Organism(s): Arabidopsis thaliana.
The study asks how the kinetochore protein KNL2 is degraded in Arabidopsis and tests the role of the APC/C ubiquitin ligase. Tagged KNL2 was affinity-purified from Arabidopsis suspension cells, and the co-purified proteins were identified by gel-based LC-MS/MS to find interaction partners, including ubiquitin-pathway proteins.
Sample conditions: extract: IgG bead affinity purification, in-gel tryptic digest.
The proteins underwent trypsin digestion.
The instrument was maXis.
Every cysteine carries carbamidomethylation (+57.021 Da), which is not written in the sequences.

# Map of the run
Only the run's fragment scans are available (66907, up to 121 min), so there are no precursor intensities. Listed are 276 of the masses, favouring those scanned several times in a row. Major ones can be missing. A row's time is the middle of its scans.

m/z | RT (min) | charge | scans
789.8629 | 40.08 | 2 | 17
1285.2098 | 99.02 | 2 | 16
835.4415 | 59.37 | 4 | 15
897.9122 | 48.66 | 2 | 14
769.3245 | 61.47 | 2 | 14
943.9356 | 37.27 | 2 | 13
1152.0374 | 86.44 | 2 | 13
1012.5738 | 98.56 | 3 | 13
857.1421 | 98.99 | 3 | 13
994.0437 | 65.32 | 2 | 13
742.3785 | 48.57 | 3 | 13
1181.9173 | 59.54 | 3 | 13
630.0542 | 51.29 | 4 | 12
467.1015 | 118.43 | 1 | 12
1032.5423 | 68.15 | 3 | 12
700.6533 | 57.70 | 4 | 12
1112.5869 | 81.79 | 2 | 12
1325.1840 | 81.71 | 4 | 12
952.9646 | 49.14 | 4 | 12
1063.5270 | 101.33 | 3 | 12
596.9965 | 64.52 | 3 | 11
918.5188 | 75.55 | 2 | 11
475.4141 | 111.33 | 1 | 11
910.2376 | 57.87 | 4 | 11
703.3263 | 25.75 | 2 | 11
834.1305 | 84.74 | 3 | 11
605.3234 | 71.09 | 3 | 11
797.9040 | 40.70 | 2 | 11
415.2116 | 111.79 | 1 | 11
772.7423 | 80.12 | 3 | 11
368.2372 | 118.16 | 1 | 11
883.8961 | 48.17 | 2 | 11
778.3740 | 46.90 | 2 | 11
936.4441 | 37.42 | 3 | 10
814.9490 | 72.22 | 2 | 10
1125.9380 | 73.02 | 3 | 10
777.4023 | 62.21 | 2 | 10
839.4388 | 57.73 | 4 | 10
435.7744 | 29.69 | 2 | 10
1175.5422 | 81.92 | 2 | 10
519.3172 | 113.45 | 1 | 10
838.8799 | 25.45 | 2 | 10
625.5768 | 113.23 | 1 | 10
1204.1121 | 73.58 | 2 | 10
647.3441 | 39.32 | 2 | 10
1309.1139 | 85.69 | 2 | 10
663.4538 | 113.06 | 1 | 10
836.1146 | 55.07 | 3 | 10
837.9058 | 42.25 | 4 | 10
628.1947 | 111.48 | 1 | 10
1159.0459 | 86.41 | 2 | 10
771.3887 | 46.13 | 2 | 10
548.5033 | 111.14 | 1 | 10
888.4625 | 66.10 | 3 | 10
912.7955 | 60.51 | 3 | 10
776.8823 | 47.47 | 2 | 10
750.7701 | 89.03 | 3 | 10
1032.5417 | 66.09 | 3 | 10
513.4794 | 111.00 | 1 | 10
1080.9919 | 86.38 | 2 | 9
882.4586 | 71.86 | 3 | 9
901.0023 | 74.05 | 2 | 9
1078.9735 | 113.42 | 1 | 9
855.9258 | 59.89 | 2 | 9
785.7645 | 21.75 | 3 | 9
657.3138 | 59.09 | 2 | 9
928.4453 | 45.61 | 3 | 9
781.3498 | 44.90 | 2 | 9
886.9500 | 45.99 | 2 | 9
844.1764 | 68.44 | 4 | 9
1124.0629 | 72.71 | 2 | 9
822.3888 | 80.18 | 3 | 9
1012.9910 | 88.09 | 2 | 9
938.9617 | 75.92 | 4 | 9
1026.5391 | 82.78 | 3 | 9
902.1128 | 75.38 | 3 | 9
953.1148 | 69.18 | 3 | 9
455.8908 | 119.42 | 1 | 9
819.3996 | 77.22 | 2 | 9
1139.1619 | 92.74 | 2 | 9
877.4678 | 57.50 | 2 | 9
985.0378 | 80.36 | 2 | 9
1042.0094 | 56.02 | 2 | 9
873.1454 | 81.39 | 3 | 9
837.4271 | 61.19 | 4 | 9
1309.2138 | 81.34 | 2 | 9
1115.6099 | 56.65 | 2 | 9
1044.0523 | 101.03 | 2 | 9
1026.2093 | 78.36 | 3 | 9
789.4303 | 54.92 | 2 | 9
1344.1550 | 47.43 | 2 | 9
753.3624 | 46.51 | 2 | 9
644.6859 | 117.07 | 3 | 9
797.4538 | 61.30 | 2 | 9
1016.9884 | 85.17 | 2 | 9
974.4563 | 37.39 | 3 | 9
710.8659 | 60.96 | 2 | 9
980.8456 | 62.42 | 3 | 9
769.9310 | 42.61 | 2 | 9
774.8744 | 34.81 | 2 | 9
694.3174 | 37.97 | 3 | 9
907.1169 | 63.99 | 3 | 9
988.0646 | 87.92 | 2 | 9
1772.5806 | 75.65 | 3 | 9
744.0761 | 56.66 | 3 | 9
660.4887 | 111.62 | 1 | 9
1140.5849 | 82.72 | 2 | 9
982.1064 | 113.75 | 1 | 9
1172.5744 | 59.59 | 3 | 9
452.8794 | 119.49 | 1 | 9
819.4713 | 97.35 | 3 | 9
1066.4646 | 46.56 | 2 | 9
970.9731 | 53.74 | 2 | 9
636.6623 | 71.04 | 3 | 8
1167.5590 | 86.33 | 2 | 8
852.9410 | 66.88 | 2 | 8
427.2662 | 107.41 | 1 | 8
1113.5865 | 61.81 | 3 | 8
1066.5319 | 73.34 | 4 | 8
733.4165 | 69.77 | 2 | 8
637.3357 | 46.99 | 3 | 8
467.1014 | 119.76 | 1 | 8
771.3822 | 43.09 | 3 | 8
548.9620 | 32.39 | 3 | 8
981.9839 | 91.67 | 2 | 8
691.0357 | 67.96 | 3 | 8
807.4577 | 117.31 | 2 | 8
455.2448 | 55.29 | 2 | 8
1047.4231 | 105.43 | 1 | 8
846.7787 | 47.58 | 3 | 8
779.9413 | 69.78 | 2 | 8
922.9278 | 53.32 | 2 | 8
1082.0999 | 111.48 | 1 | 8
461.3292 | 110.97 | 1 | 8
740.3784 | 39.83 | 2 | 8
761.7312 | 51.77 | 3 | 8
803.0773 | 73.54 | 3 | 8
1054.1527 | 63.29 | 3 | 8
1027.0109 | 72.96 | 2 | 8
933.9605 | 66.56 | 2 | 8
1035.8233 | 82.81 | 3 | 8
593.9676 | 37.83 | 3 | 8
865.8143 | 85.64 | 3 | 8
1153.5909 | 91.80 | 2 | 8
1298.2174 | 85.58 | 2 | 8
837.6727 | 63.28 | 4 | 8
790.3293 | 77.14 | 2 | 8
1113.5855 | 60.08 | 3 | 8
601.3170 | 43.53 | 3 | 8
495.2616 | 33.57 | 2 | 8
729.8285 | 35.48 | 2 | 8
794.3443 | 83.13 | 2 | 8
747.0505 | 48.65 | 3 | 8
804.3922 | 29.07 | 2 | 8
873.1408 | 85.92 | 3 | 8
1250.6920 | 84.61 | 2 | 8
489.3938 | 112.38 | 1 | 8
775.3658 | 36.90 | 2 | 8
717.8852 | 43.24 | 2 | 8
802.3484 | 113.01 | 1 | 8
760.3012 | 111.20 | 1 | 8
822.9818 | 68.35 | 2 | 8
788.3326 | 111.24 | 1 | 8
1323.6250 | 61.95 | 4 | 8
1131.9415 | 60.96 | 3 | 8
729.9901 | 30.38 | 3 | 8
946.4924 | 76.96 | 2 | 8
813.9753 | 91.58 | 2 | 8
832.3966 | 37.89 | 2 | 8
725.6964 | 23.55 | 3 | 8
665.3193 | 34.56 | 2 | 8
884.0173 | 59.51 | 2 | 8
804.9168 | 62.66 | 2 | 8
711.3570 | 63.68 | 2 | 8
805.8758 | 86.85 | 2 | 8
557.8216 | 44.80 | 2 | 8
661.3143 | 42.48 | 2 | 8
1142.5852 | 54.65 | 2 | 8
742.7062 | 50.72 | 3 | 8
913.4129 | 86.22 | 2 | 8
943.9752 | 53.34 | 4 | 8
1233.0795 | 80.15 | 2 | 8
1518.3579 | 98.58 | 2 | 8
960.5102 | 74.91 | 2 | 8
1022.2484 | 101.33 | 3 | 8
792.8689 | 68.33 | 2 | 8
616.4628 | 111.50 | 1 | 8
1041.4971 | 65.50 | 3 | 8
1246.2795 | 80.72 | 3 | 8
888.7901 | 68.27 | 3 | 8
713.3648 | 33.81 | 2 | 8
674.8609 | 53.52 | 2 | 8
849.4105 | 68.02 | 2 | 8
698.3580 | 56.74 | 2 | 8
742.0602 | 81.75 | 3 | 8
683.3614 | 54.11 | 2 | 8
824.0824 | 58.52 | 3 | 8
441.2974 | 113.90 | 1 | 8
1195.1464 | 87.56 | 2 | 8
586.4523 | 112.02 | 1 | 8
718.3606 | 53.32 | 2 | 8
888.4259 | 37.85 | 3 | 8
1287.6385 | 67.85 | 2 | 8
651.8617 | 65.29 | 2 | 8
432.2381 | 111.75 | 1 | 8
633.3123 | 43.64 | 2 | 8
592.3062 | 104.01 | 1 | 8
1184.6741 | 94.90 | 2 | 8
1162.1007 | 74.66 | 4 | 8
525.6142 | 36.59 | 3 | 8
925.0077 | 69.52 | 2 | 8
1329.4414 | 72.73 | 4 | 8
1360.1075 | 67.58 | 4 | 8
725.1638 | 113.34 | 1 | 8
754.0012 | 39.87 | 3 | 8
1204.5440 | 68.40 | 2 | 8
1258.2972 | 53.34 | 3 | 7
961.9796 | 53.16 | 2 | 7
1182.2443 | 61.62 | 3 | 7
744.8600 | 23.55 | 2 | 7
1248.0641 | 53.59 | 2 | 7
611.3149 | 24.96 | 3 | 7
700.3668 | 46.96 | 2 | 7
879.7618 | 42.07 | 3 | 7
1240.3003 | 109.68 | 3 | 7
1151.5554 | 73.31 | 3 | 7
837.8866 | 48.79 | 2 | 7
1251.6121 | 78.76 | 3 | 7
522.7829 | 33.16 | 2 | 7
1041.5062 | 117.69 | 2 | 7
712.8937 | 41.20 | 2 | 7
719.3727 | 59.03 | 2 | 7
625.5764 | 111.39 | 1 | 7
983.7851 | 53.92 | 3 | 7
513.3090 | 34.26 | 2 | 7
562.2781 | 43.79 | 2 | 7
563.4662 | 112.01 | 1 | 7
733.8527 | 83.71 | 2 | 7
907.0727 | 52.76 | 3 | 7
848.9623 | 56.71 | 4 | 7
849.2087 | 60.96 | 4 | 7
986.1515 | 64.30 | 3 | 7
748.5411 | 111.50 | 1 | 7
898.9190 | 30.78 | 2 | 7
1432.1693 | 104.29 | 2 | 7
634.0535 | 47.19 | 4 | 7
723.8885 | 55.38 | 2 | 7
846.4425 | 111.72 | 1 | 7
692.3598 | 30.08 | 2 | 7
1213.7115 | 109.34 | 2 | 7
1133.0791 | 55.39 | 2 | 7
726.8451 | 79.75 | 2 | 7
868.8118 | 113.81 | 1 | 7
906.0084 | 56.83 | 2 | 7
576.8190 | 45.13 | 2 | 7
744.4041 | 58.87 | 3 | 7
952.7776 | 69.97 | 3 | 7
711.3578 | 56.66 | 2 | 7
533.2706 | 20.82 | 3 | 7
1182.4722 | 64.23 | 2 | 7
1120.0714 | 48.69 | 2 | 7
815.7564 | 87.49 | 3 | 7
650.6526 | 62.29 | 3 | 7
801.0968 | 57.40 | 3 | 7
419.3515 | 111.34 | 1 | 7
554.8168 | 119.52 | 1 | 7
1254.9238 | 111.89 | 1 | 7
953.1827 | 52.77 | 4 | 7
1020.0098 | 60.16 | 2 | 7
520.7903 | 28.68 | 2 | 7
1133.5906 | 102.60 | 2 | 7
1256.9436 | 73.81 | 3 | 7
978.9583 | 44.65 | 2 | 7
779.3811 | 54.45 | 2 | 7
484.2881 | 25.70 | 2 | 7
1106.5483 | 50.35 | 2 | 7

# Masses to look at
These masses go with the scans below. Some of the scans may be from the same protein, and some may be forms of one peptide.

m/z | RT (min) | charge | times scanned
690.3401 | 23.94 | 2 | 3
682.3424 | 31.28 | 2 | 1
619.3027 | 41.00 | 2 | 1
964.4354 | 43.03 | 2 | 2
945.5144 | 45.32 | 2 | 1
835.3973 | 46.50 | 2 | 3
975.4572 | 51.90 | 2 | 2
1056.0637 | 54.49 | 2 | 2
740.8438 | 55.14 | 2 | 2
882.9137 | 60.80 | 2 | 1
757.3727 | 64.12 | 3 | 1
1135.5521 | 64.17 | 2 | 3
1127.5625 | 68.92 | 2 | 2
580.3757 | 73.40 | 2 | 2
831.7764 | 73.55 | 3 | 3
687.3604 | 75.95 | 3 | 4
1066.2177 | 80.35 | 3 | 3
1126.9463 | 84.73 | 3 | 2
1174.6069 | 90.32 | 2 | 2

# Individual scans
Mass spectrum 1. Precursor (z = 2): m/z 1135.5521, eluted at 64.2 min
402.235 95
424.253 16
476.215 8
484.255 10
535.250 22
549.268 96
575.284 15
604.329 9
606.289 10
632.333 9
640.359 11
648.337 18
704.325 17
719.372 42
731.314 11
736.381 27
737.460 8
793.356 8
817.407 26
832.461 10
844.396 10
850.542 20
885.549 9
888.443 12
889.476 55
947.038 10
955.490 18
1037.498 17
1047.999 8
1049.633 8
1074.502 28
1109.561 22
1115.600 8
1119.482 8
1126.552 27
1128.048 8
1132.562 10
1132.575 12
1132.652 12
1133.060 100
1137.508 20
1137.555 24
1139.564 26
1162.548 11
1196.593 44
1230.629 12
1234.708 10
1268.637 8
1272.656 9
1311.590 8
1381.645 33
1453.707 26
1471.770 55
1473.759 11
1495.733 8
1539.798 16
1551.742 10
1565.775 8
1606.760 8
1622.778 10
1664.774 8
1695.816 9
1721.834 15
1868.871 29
Potential peptides:
- AADAFVELADASGYGLAVM[Oxidation]PSAK - 99%
Peaks accounted for: 402.235 = y4, 476.215 = b5, 549.268 = y5, 575.284 = b6, 648.337 = y6, 704.325 = b7, 719.372 = y7, 817.407 = b8, 832.461 = y8, 888.443 = b9, 889.476 = y9, 1074.502 = b11, 1109.561 = y11, 1126.552 = prec-H2O^2, 1196.593 = y12, 1453.707 = y15, 1551.742 = b16, 1622.778 = b17, 1695.816 = y17, 1721.834 = b18, 1868.871 = b19

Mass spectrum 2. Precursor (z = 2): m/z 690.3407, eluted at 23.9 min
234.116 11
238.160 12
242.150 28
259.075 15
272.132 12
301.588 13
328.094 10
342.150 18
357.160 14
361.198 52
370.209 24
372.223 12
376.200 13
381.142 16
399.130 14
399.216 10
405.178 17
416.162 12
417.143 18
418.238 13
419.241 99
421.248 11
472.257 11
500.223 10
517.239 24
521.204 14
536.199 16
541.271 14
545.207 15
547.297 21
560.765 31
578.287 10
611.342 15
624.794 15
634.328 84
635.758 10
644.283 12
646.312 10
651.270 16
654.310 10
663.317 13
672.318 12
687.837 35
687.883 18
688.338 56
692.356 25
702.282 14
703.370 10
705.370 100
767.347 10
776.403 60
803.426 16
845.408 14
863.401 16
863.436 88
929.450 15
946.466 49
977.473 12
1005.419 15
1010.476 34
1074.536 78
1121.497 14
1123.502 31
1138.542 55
Potential peptides:
- LQQM[Oxidation]SAASQPFR - 99%
Peaks accounted for: 242.150 = b2, 370.209 = b3, 419.241 = y3, 500.223 = b4-NH3, 517.239 = b4, 547.297 = y4, 560.765 = y10-H2O^2, 624.794 = y11-H2O^2, 634.328 = y5, 688.338 = y6-NH3, 705.370 = y6, 776.403 = y7, 863.436 = y8, 1010.476 = y9, 1074.536 = y10-CH4SO, 1121.497 = y10-NH3, 1138.542 = y10

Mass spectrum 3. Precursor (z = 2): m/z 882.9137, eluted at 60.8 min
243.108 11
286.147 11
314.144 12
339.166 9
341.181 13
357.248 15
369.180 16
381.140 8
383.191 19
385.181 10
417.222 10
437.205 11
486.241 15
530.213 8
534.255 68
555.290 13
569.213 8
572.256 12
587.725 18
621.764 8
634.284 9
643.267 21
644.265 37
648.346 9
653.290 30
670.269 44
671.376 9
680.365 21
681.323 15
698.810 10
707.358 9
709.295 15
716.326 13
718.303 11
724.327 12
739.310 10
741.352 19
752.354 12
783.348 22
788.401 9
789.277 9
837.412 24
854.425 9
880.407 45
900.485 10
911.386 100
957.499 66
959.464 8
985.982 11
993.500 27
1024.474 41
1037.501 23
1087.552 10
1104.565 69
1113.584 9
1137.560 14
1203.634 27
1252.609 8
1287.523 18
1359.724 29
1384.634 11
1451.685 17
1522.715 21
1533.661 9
Potential peptides:
- NQAAENLLPDFDFDR - 90%
Peaks accounted for: 243.108 = b2, 286.147 = a3, 314.144 = b3, 385.181 = b4, 724.327 = b7-NH3, 741.352 = b7, 837.412 = b8-NH3, 854.425 = b8, 911.386 = y7, 1024.474 = y8, 1137.560 = y9, 1451.685 = y12, 1522.715 = y13

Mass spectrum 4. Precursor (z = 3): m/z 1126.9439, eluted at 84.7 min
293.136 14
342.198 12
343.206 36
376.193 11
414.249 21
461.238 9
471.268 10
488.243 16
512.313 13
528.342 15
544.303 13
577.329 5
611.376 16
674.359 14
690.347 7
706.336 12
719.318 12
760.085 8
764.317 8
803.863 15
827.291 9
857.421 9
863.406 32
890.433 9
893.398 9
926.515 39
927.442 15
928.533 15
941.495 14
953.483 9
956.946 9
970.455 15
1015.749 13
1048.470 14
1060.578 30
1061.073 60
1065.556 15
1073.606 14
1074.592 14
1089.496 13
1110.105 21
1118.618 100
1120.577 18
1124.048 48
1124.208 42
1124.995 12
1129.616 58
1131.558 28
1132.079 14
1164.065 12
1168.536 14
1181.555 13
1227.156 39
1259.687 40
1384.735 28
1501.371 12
Potential peptides:
- LVEIGVTDVFSVPGDFNLTLLDHLIAEPNLK - 60%
Peaks accounted for: 342.198 = b3, 512.313 = b5, 611.376 = b6, 926.515 = b9, 1060.578 = y19^2, 1061.073 = y19^2 iso1, 1073.606 = b10, 1110.105 = y20^2, 1227.156 = y22^2, 1259.687 = b12, 1384.735 = y25^2

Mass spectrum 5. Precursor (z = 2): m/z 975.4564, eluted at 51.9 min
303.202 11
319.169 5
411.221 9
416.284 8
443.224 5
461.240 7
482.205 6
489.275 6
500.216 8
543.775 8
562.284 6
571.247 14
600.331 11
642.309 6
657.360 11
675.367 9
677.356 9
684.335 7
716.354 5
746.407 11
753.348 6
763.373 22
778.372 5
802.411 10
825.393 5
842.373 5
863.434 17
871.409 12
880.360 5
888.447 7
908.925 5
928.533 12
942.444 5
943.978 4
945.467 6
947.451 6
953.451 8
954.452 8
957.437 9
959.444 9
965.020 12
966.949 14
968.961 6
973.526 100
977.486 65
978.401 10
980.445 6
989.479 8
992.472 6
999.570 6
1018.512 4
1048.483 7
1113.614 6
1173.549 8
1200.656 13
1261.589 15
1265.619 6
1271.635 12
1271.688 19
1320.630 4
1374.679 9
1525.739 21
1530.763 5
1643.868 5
Potential peptides:
- NWNYTAFVEAIHNGEGK - 60%
Peaks accounted for: 825.393 = y15^2, 880.360 = b7-NH3, 954.452 = y9, 966.949 = prec-NH3^2, 1271.635 = y12

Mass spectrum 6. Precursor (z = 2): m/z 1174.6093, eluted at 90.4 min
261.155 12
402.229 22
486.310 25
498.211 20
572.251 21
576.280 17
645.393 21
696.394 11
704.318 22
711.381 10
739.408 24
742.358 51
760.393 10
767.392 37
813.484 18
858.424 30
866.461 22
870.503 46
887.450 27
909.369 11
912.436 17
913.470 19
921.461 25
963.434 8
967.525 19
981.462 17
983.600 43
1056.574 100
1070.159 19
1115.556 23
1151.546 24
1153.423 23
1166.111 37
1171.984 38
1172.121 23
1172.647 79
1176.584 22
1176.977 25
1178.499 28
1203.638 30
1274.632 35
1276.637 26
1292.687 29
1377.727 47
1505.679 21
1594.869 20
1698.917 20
Potential peptides:
- DVDSVLQTLSSFPPIVFAGEAR - 45%
- IHHRNLVPLIGYCEEADRR - 15%
The fragments do not clearly separate these candidates.
Peaks accounted for, assuming the first: 498.211 = b5-H2O, 858.424 = b8, 1056.574 = y10, 1166.111 = prec-NH3^2, 1203.638 = y11, 1274.632 = b12-H2O, 1377.727 = y13, 1698.917 = b16

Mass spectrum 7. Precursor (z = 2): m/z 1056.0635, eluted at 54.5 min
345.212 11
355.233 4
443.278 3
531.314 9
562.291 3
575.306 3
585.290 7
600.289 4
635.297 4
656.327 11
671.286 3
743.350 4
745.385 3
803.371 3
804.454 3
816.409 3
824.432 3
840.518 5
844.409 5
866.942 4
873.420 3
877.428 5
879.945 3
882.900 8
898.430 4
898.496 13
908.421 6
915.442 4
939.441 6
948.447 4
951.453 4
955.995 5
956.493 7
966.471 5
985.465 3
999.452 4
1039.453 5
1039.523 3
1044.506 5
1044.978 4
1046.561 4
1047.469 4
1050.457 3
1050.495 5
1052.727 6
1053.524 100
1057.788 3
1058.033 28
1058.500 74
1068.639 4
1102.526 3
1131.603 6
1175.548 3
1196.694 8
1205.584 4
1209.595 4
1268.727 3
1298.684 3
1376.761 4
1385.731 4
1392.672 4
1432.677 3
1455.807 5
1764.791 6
Potential peptides:
- SLDPATASTAQDLPLVSVPTK - 99%
Peaks accounted for: 345.212 = y3, 531.314 = y5, 585.290 = b6, 656.327 = b7, 743.350 = b8, 816.409 = a9, 840.518 = y8, 844.409 = b9, 898.496 = y18^2, 915.442 = b10, 1068.639 = y10, 1196.694 = y11, 1455.807 = y14

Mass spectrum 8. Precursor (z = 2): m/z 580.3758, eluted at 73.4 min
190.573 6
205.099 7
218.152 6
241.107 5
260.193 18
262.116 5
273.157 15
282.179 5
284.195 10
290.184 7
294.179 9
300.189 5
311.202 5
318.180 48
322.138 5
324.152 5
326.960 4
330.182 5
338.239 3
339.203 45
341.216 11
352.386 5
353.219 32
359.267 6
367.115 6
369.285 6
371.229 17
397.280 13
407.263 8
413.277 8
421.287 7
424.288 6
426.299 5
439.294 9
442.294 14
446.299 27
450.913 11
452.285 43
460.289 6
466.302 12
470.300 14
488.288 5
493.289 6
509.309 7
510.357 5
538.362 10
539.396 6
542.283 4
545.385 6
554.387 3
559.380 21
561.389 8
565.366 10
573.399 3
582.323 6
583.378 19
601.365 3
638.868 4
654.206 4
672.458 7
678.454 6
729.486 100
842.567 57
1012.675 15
Potential peptides:
- FGLLGLLSVIK - 99%
Peaks accounted for: 205.099 = b2, 260.193 = y2, 282.179 = LSV-H2O internal, 284.195 = GLL internal, 290.184 = a3, 300.189 = LSV internal, 318.180 = b3, 341.216 = GLLG internal, 359.267 = y3, 371.229 = GLLS internal, 397.280 = LLGL internal, 413.277 = y8-NH3^2, 446.299 = y4, 460.289 = a5, 488.288 = b5, 559.380 = y5, 601.365 = b6, 672.458 = y6, 729.486 = y7, 842.567 = y8, 1012.675 = y10

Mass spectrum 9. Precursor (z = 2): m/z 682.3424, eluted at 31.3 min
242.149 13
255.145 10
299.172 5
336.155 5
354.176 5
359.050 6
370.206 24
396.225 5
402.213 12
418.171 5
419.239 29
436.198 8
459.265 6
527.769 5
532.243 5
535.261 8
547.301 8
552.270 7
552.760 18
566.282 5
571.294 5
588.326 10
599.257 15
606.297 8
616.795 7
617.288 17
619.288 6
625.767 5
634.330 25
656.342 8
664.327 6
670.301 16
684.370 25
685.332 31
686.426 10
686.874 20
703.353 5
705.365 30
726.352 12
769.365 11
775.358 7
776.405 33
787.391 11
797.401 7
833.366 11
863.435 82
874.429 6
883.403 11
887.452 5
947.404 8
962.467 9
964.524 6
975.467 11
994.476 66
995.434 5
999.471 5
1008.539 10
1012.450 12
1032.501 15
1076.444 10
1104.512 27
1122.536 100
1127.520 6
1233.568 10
Compared with scan 2, the neutral mass is about 16.00 Da lighter. Shared peaks include scan 2's b2, b3, y3, y4, y5, y6, y7 and y8. Shifted by that mass: scan 2's y9 to 994.476, y10 to 1122.536.
Potential peptides:
- LQQMSAASQPFR - 99%
Peaks accounted for: 242.149 = b2, 370.206 = b3, 402.213 = y3-NH3, 419.239 = y3, 547.301 = y4, 552.760 = y10-H2O^2, 616.795 = y11-H2O^2, 617.288 = y11-NH3^2, 634.330 = y5, 705.365 = y6, 776.405 = y7, 863.435 = y8, 994.476 = y9, 1104.512 = y10-H2O, 1122.536 = y10, 1233.568 = y11-NH3

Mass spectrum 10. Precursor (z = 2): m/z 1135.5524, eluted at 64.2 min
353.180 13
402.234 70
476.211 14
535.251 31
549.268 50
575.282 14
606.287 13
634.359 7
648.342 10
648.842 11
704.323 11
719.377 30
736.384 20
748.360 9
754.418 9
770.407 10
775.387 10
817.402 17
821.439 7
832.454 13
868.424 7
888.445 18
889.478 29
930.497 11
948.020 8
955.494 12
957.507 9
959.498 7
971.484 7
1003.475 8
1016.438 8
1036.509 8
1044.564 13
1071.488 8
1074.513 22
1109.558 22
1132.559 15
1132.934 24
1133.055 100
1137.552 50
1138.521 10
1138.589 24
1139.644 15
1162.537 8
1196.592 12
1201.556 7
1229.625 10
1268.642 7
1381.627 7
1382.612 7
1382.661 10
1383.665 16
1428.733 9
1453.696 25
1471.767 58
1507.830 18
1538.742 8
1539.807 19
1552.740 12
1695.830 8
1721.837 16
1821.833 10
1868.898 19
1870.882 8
The same precursor as scan 1 and at about the same time. Recurring here: scan 1's y6, y7, y8, y9, y11, y12, y15 and y17.
Potential peptides:
- AADAFVELADASGYGLAVM[Oxidation]PSAK - 99%
Peaks accounted for: 402.234 = y4, 476.211 = b5, 549.268 = y5, 575.282 = b6, 648.342 = y6, 704.323 = b7, 719.377 = y7, 775.387 = y16-NH3^2, 817.402 = b8, 832.454 = y8, 888.445 = b9, 889.478 = y9, 971.484 = y19^2, 1003.475 = b10, 1074.513 = b11, 1109.558 = y11, 1196.592 = y12, 1381.627 = b14, 1382.661 = y14, 1383.665 = y14 iso1, 1453.696 = y15, 1695.830 = y17, 1721.837 = b18, 1868.898 = b19

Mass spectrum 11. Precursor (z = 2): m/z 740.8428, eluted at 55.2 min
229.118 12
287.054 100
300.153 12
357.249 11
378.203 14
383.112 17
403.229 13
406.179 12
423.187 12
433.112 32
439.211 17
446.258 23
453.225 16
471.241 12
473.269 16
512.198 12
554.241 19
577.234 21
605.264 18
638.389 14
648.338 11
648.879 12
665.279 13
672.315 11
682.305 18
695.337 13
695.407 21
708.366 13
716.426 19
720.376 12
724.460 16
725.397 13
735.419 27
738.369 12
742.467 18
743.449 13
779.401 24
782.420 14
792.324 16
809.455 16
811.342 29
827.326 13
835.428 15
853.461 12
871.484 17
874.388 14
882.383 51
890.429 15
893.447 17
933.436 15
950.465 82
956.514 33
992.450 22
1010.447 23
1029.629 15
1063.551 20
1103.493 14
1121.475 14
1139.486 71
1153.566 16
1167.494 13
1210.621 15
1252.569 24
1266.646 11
Potential peptides:
- DLIESEKMEACR - 90%
Peaks accounted for: 229.118 = b2, 406.179 = y3, 471.241 = b4, 1010.447 = y8, 1121.475 = y9-H2O, 1139.486 = y9, 1252.569 = y10

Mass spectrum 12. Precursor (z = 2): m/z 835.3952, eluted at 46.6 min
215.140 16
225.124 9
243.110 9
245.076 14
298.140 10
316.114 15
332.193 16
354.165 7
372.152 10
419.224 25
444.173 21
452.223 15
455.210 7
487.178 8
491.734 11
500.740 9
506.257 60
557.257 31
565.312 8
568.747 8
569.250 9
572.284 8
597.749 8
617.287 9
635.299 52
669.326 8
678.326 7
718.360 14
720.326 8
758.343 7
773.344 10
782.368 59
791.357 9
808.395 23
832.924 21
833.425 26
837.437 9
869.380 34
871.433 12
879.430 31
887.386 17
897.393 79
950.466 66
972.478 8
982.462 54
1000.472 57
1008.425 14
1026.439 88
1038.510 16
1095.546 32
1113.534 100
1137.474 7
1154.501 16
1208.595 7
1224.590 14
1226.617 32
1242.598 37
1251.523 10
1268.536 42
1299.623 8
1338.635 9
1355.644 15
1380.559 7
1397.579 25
Potential peptides:
- DEAQLYAANELYNR - 99%
Peaks accounted for: 245.076 = b2, 316.114 = b3, 444.173 = b4, 452.223 = y3, 557.257 = b5, 565.312 = y4, 669.326 = y11-NH3^2, 720.326 = b6, 773.344 = b7-H2O, 791.357 = b7, 808.395 = y6, 879.430 = y7, 950.466 = y8, 1113.534 = y9, 1208.595 = y10-H2O, 1226.617 = y10

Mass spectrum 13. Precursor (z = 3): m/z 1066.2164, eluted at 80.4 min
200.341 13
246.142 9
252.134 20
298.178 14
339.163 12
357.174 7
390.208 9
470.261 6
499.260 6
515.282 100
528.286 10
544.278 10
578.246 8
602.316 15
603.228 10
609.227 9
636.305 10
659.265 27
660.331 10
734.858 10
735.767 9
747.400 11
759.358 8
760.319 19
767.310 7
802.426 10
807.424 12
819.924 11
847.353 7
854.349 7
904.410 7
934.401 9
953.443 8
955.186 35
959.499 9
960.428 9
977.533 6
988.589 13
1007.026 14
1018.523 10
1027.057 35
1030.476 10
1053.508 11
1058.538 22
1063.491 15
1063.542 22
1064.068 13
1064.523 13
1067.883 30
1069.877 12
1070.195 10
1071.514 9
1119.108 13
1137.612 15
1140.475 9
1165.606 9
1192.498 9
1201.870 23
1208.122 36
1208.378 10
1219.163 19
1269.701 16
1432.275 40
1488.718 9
Potential peptides:
- MSDPDLTSLALGIDLTTLGLNLNSTENLHK - 60%
Peaks accounted for: 357.174 = ENL internal, 528.286 = y9^2, 659.265 = b6, 760.319 = b7, 847.353 = b8, 955.186 = y27^3, 960.428 = b9, 1018.523 = y19-NH3^2, 1027.057 = y19^2, 1119.108 = y21^2, 1219.163 = y23^2, 1269.701 = y24^2, 1432.275 = y27^2

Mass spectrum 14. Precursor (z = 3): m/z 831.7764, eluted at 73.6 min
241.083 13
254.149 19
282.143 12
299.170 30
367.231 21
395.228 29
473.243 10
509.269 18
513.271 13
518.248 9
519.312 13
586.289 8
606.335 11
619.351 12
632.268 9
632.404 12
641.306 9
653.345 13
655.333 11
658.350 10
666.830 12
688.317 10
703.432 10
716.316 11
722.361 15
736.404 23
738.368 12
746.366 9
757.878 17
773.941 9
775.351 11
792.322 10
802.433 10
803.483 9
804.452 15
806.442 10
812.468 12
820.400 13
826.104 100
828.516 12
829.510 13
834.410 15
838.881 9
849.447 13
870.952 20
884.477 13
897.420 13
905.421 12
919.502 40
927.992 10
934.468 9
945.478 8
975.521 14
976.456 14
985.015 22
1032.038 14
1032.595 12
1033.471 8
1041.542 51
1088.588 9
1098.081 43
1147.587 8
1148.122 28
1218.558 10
Potential peptides:
- QAVINNLEEAHELIDTAISTALK - 90%
Peaks accounted for: 282.143 = b3-NH3, 299.170 = b3, 395.228 = b4-NH3, 509.269 = b5-NH3, 519.312 = y5, 632.404 = y6, 703.432 = y7, 722.361 = b13-H2O^2, 736.404 = b7-NH3, 806.442 = y15^2, 826.104 = prec-NH3^3, 870.952 = y16^2, 919.502 = y9, 975.521 = y18-H2O^2, 1032.595 = y10, 1041.542 = y19^2, 1098.081 = y20^2

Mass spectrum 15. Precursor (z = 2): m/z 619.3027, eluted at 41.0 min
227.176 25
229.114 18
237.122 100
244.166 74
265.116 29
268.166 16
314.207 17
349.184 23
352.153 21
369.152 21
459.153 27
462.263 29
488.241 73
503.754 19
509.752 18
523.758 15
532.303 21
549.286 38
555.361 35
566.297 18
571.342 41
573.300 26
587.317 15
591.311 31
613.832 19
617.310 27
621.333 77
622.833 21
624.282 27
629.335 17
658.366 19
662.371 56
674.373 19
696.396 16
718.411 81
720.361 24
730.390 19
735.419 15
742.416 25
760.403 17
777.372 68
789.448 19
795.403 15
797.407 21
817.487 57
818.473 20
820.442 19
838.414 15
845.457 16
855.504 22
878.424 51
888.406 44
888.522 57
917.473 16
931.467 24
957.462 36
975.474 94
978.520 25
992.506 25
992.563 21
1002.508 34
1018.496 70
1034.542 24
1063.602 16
Potential peptides:
- EMTDVLSVESK - 90%
Peaks accounted for: 459.153 = b4-H2O, 462.263 = y4, 549.286 = y5, 662.371 = y6

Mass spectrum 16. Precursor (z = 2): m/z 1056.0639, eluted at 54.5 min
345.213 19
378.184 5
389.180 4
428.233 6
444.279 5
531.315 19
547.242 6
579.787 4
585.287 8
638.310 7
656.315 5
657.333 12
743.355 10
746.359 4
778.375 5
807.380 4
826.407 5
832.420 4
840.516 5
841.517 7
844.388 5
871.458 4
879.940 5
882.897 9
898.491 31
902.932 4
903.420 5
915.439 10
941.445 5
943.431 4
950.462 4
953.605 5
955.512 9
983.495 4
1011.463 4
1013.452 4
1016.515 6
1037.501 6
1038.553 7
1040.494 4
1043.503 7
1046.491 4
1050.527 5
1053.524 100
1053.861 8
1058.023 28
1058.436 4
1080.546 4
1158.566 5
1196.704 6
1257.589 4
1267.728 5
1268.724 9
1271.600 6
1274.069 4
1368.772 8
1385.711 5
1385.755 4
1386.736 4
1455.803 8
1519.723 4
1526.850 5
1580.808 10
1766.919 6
Same precursor as scan 7 and at about the same time. Shared peaks include that scan's b8, b10, y3, y5, y8, y11, y14 and y18^2.
Potential peptides:
- SLDPATASTAQDLPLVSVPTK - 99%
Peaks accounted for: 345.213 = y3, 444.279 = y4, 531.315 = y5, 585.287 = b6, 638.310 = b7-H2O, 656.315 = b7, 743.355 = b8, 826.407 = b9-H2O, 840.516 = y8, 844.388 = b9, 898.491 = y18^2, 915.439 = b10, 953.605 = y9, 1043.503 = b11, 1196.704 = y11, 1267.728 = y12, 1271.600 = b13, 1368.772 = y13, 1455.803 = y14, 1526.850 = y15, 1580.808 = b16, 1766.919 = b18

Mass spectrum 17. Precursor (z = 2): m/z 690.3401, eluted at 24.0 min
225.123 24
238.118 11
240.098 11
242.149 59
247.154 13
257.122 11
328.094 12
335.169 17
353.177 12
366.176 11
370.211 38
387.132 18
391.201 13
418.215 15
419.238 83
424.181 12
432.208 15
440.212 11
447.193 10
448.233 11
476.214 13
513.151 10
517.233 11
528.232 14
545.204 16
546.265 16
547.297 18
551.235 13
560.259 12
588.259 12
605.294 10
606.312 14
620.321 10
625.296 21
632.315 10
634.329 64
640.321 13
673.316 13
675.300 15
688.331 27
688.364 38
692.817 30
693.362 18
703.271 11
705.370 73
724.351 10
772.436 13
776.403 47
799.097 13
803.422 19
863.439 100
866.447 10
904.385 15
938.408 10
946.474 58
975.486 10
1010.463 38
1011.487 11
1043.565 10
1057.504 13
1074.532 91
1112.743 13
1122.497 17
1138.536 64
The same precursor as scan 2 and at about the same time. The peaks in common include that scan's y3, y4, y5, y6, y7, y8, y9 and y10.
Potential peptides:
- LQQM[Oxidation]SAASQPFR - 99%
Peaks accounted for: 225.123 = b2-NH3, 242.149 = b2, 257.122 = QQ internal, 353.177 = b3-NH3, 370.211 = b3, 419.238 = y3, 547.297 = y4, 625.296 = y11-NH3^2, 634.329 = y5, 675.300 = b6, 688.331 = y6-NH3, 705.370 = y6, 776.403 = y7, 863.439 = y8, 946.474 = y9-CH4SO, 1010.463 = y9, 1074.532 = y10-CH4SO, 1138.536 = y10

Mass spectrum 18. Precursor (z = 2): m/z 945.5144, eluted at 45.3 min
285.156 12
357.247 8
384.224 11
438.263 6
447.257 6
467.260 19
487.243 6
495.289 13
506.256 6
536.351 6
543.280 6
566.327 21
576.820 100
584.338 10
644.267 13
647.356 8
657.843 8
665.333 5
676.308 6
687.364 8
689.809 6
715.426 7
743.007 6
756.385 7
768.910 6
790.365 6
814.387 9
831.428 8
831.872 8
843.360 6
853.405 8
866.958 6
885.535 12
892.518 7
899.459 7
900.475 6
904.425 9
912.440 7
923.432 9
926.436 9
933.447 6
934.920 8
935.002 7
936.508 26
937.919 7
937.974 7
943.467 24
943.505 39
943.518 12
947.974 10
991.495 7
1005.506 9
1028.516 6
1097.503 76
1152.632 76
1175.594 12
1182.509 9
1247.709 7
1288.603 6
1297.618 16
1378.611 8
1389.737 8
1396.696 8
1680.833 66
Potential peptides:
- ILHHTIGLPDFTQELR - 60%
Peaks accounted for: 584.338 = b5-H2O, 715.426 = b6, 885.535 = b8, 936.508 = prec-H2O^2, 1005.506 = y8, 1175.594 = y10, 1389.737 = y12

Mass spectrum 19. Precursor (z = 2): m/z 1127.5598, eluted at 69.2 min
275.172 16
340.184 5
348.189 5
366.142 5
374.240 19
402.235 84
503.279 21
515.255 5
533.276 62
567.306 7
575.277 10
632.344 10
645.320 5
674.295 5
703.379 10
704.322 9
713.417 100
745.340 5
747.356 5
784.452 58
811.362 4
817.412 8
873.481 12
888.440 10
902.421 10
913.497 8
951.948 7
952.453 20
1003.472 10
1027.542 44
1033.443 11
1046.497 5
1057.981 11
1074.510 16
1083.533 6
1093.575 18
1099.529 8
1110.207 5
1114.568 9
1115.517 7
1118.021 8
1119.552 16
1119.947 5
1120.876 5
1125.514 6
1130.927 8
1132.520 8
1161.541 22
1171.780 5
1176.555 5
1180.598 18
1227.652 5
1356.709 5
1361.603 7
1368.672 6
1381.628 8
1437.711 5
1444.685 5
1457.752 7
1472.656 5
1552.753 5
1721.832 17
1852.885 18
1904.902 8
Compared with scan 1, this peptide measures about 15.98 Da lighter. Shared peaks include scan 1's b6, b7, b8, b9, b11, b18 and y4. Moved by the same mass: scan 1's b19 to 1852.885, y5 to 533.276, y6 to 632.344, y7 to 703.379, y9 to 873.481.
Potential peptides:
- AADAFVELADASGYGLAVMPSAK - 99%
Peaks accounted for: 402.235 = y4, 515.255 = y5-H2O, 533.276 = y5, 575.277 = b6, 632.344 = y6, 703.379 = y7, 704.322 = b7, 817.412 = b8, 873.481 = y9, 888.440 = b9, 1003.472 = b10, 1074.510 = b11, 1083.533 = y22-NH3^2, 1093.575 = y11, 1161.541 = b12, 1180.598 = y12, 1381.628 = b14, 1437.711 = y15, 1721.832 = b18, 1852.885 = b19

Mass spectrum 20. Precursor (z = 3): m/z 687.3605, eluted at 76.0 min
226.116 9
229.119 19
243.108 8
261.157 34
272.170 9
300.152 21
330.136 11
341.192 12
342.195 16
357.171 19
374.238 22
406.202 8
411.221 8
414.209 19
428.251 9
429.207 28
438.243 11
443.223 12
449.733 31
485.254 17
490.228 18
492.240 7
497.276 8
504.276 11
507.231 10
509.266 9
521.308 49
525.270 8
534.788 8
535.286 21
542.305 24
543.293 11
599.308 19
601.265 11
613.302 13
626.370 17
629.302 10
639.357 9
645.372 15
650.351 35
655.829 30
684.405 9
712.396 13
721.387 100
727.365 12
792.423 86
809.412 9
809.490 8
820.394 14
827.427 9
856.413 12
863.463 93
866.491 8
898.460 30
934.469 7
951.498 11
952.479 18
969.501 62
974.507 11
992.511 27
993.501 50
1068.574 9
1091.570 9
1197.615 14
Potential peptides:
- VSNQIGLDAAVEAAAEFLNK - 99%
Peaks accounted for: 229.119 = LD internal, 243.108 = NQ internal, 261.157 = y2, 374.238 = y3, 429.207 = b4, 443.223 = SNQI internal, 504.276 = y4-NH3, 521.308 = y4, 525.270 = b5-NH3, 599.308 = b6, 650.351 = y5, 684.405 = a7, 712.396 = b7, 721.387 = y6, 792.423 = y7, 809.412 = b8-H2O, 827.427 = b8, 863.463 = y8, 898.460 = b9, 951.498 = b10-H2O, 952.479 = b10-NH3, 969.501 = b10, 974.507 = y9-H2O, 992.511 = y9, 1068.574 = b11, 1091.570 = y10, 1197.615 = b12

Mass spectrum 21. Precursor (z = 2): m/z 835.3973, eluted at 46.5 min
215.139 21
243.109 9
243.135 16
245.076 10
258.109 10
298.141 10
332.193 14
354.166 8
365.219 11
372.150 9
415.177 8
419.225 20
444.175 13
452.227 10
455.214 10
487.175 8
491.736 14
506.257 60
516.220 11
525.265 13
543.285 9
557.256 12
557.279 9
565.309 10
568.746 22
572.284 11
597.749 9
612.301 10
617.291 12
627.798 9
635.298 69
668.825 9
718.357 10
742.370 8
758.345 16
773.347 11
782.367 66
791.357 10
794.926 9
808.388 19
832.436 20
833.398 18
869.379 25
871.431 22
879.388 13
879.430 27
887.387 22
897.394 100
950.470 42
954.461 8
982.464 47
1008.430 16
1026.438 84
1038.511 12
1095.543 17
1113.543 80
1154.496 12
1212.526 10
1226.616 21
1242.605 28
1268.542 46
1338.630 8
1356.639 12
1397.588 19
The same precursor as scan 12 and at about the same time. Recurring here: that scan's b7, y3, y4, y6, y7, y8, y9 and y10.
Potential peptides:
- DEAQLYAANELYNR - 99%
Peaks accounted for: 245.076 = b2, 444.175 = b4, 452.227 = y3, 557.256 = b5, 557.279 = y9^2, 565.309 = y4, 668.825 = y11-H2O^2, 773.347 = b7-H2O, 791.357 = b7, 808.388 = y6, 879.430 = y7, 950.470 = y8, 1113.543 = y9, 1226.616 = y10

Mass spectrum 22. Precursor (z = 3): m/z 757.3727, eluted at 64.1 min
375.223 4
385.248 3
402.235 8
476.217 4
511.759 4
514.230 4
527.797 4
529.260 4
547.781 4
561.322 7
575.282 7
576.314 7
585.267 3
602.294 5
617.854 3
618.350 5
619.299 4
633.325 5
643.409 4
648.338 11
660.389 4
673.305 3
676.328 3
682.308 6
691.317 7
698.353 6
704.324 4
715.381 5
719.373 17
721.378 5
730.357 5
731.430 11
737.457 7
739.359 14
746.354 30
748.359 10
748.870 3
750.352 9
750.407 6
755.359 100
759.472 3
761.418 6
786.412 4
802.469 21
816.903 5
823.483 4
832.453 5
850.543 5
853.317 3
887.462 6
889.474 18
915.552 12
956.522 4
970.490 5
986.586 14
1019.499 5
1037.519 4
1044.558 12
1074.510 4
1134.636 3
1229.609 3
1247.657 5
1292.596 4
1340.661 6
Same neutral mass as scan 10, at another charge and at about the same time. The peaks in common include scan 10's b6, b7, b11, y4, y6, y7, y8 and y9.
Potential peptides:
- AADAFVELADASGYGLAVM[Oxidation]PSAK - 90%
Peaks accounted for: 402.235 = y4, 476.217 = b5, 575.282 = b6, 648.338 = y6, 676.328 = a7, 704.324 = b7, 719.373 = y7, 832.453 = y8, 889.474 = y9, 1074.510 = b11

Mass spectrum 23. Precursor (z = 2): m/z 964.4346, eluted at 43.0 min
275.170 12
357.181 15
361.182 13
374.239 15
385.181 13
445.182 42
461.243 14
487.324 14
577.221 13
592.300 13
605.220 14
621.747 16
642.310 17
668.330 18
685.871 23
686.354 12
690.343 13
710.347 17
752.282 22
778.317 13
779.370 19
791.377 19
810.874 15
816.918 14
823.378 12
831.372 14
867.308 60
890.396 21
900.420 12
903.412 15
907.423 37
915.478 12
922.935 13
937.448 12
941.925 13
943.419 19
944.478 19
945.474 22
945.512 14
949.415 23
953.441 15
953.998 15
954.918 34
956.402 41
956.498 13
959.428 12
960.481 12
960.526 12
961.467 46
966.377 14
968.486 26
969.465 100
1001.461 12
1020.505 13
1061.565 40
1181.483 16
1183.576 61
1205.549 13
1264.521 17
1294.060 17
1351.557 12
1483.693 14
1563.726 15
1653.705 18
Potential peptides:
- GSYHCFDPNSFEIVQK - 99%
Peaks accounted for: 275.170 = y2, 374.239 = y3, 445.182 = b4, 487.324 = y4, 577.221 = a5, 605.220 = b5, 752.282 = b6, 810.874 = y13^2, 867.308 = b7, 1061.565 = y9, 1483.693 = y12, 1653.705 = b14

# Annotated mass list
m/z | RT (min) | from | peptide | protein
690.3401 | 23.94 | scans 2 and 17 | LQQM[Oxidation]SAASQPFR | NOT2/NOT3/NOT5 C-terminal domain-containing protein (A0A654EIE3)
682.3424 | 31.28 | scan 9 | LQQMSAASQPFR | NOT2/NOT3/NOT5 C-terminal domain-containing protein (A0A654EIE3)
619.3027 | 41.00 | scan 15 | EMTDVLSVESK | At4g08350
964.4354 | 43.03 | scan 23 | GSYHCFDPNSFEIVQK | NOT2/NOT3/NOT5 C-terminal domain-containing protein (A0A654EIE3)
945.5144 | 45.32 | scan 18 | ILHHTIGLPDFTQELR (uncertain) | PDC2, if the peptide is right
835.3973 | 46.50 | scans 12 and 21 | DEAQLYAANELYNR | NOT2/NOT3/NOT5 C-terminal domain-containing protein (A0A654EIE3)
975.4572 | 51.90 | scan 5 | NWNYTAFVEAIHNGEGK (uncertain) | PDC2, if the peptide is right
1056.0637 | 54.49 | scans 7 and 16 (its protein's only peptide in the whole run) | SLDPATASTAQDLPLVSVPTK | WRKY32 (rests on one peptide)
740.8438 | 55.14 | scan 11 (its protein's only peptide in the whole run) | DLIESEKMEACR | At3g03510 (rests on one peptide)
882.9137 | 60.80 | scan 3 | NQAAENLLPDFDFDR | hypothetical protein (A0A7G2EXE4)
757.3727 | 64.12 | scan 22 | AADAFVELADASGYGLAVM[Oxidation]PSAK | PDC2
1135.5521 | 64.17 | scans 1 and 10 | AADAFVELADASGYGLAVM[Oxidation]PSAK | PDC2
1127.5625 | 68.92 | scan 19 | AADAFVELADASGYGLAVMPSAK | PDC2
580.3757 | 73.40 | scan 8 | FGLLGLLSVIK | NOT2/NOT3/NOT5 C-terminal domain-containing protein (A0A654EIE3)
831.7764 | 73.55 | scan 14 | QAVINNLEEAHELIDTAISTALK | PDC2
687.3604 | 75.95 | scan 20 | VSNQIGLDAAVEAAAEFLNK | PDC2
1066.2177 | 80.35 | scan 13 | MSDPDLTSLALGIDLTTLGLNLNSTENLHK (uncertain) | NOT2/NOT3/NOT5 C-terminal domain-containing protein (A0A654EIE3), if the peptide is right
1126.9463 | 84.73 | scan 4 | LVEIGVTDVFSVPGDFNLTLLDHLIAEPNLK (uncertain) | PDC2, if the peptide is right
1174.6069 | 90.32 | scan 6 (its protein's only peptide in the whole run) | DVDSVLQTLSSFPPIVFAGEAR (only a guess) | DHS2, if the peptide is right (rests on one peptide)

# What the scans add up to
- Scans 1, 10, 14, 19, 20 and 22: 3 peptides of Pyruvate decarboxylase 2 (PDC2, Q9FFT4). These scans cover residues 177-199, 233-252 and 269-291 of its 607 residues. Scans 4, 5 and 18 may belong here too.
- Scans 2, 8, 9, 12, 17, 21 and 23: 4 peptides of NOT2/NOT3/NOT5 C-terminal domain-containing protein (AN1_LOCUS836, A0A654EIE3). These scans cover residues 435-446, 463-473, 557-570 and 598-613 of its 635 residues. Scan 13 may belong here too.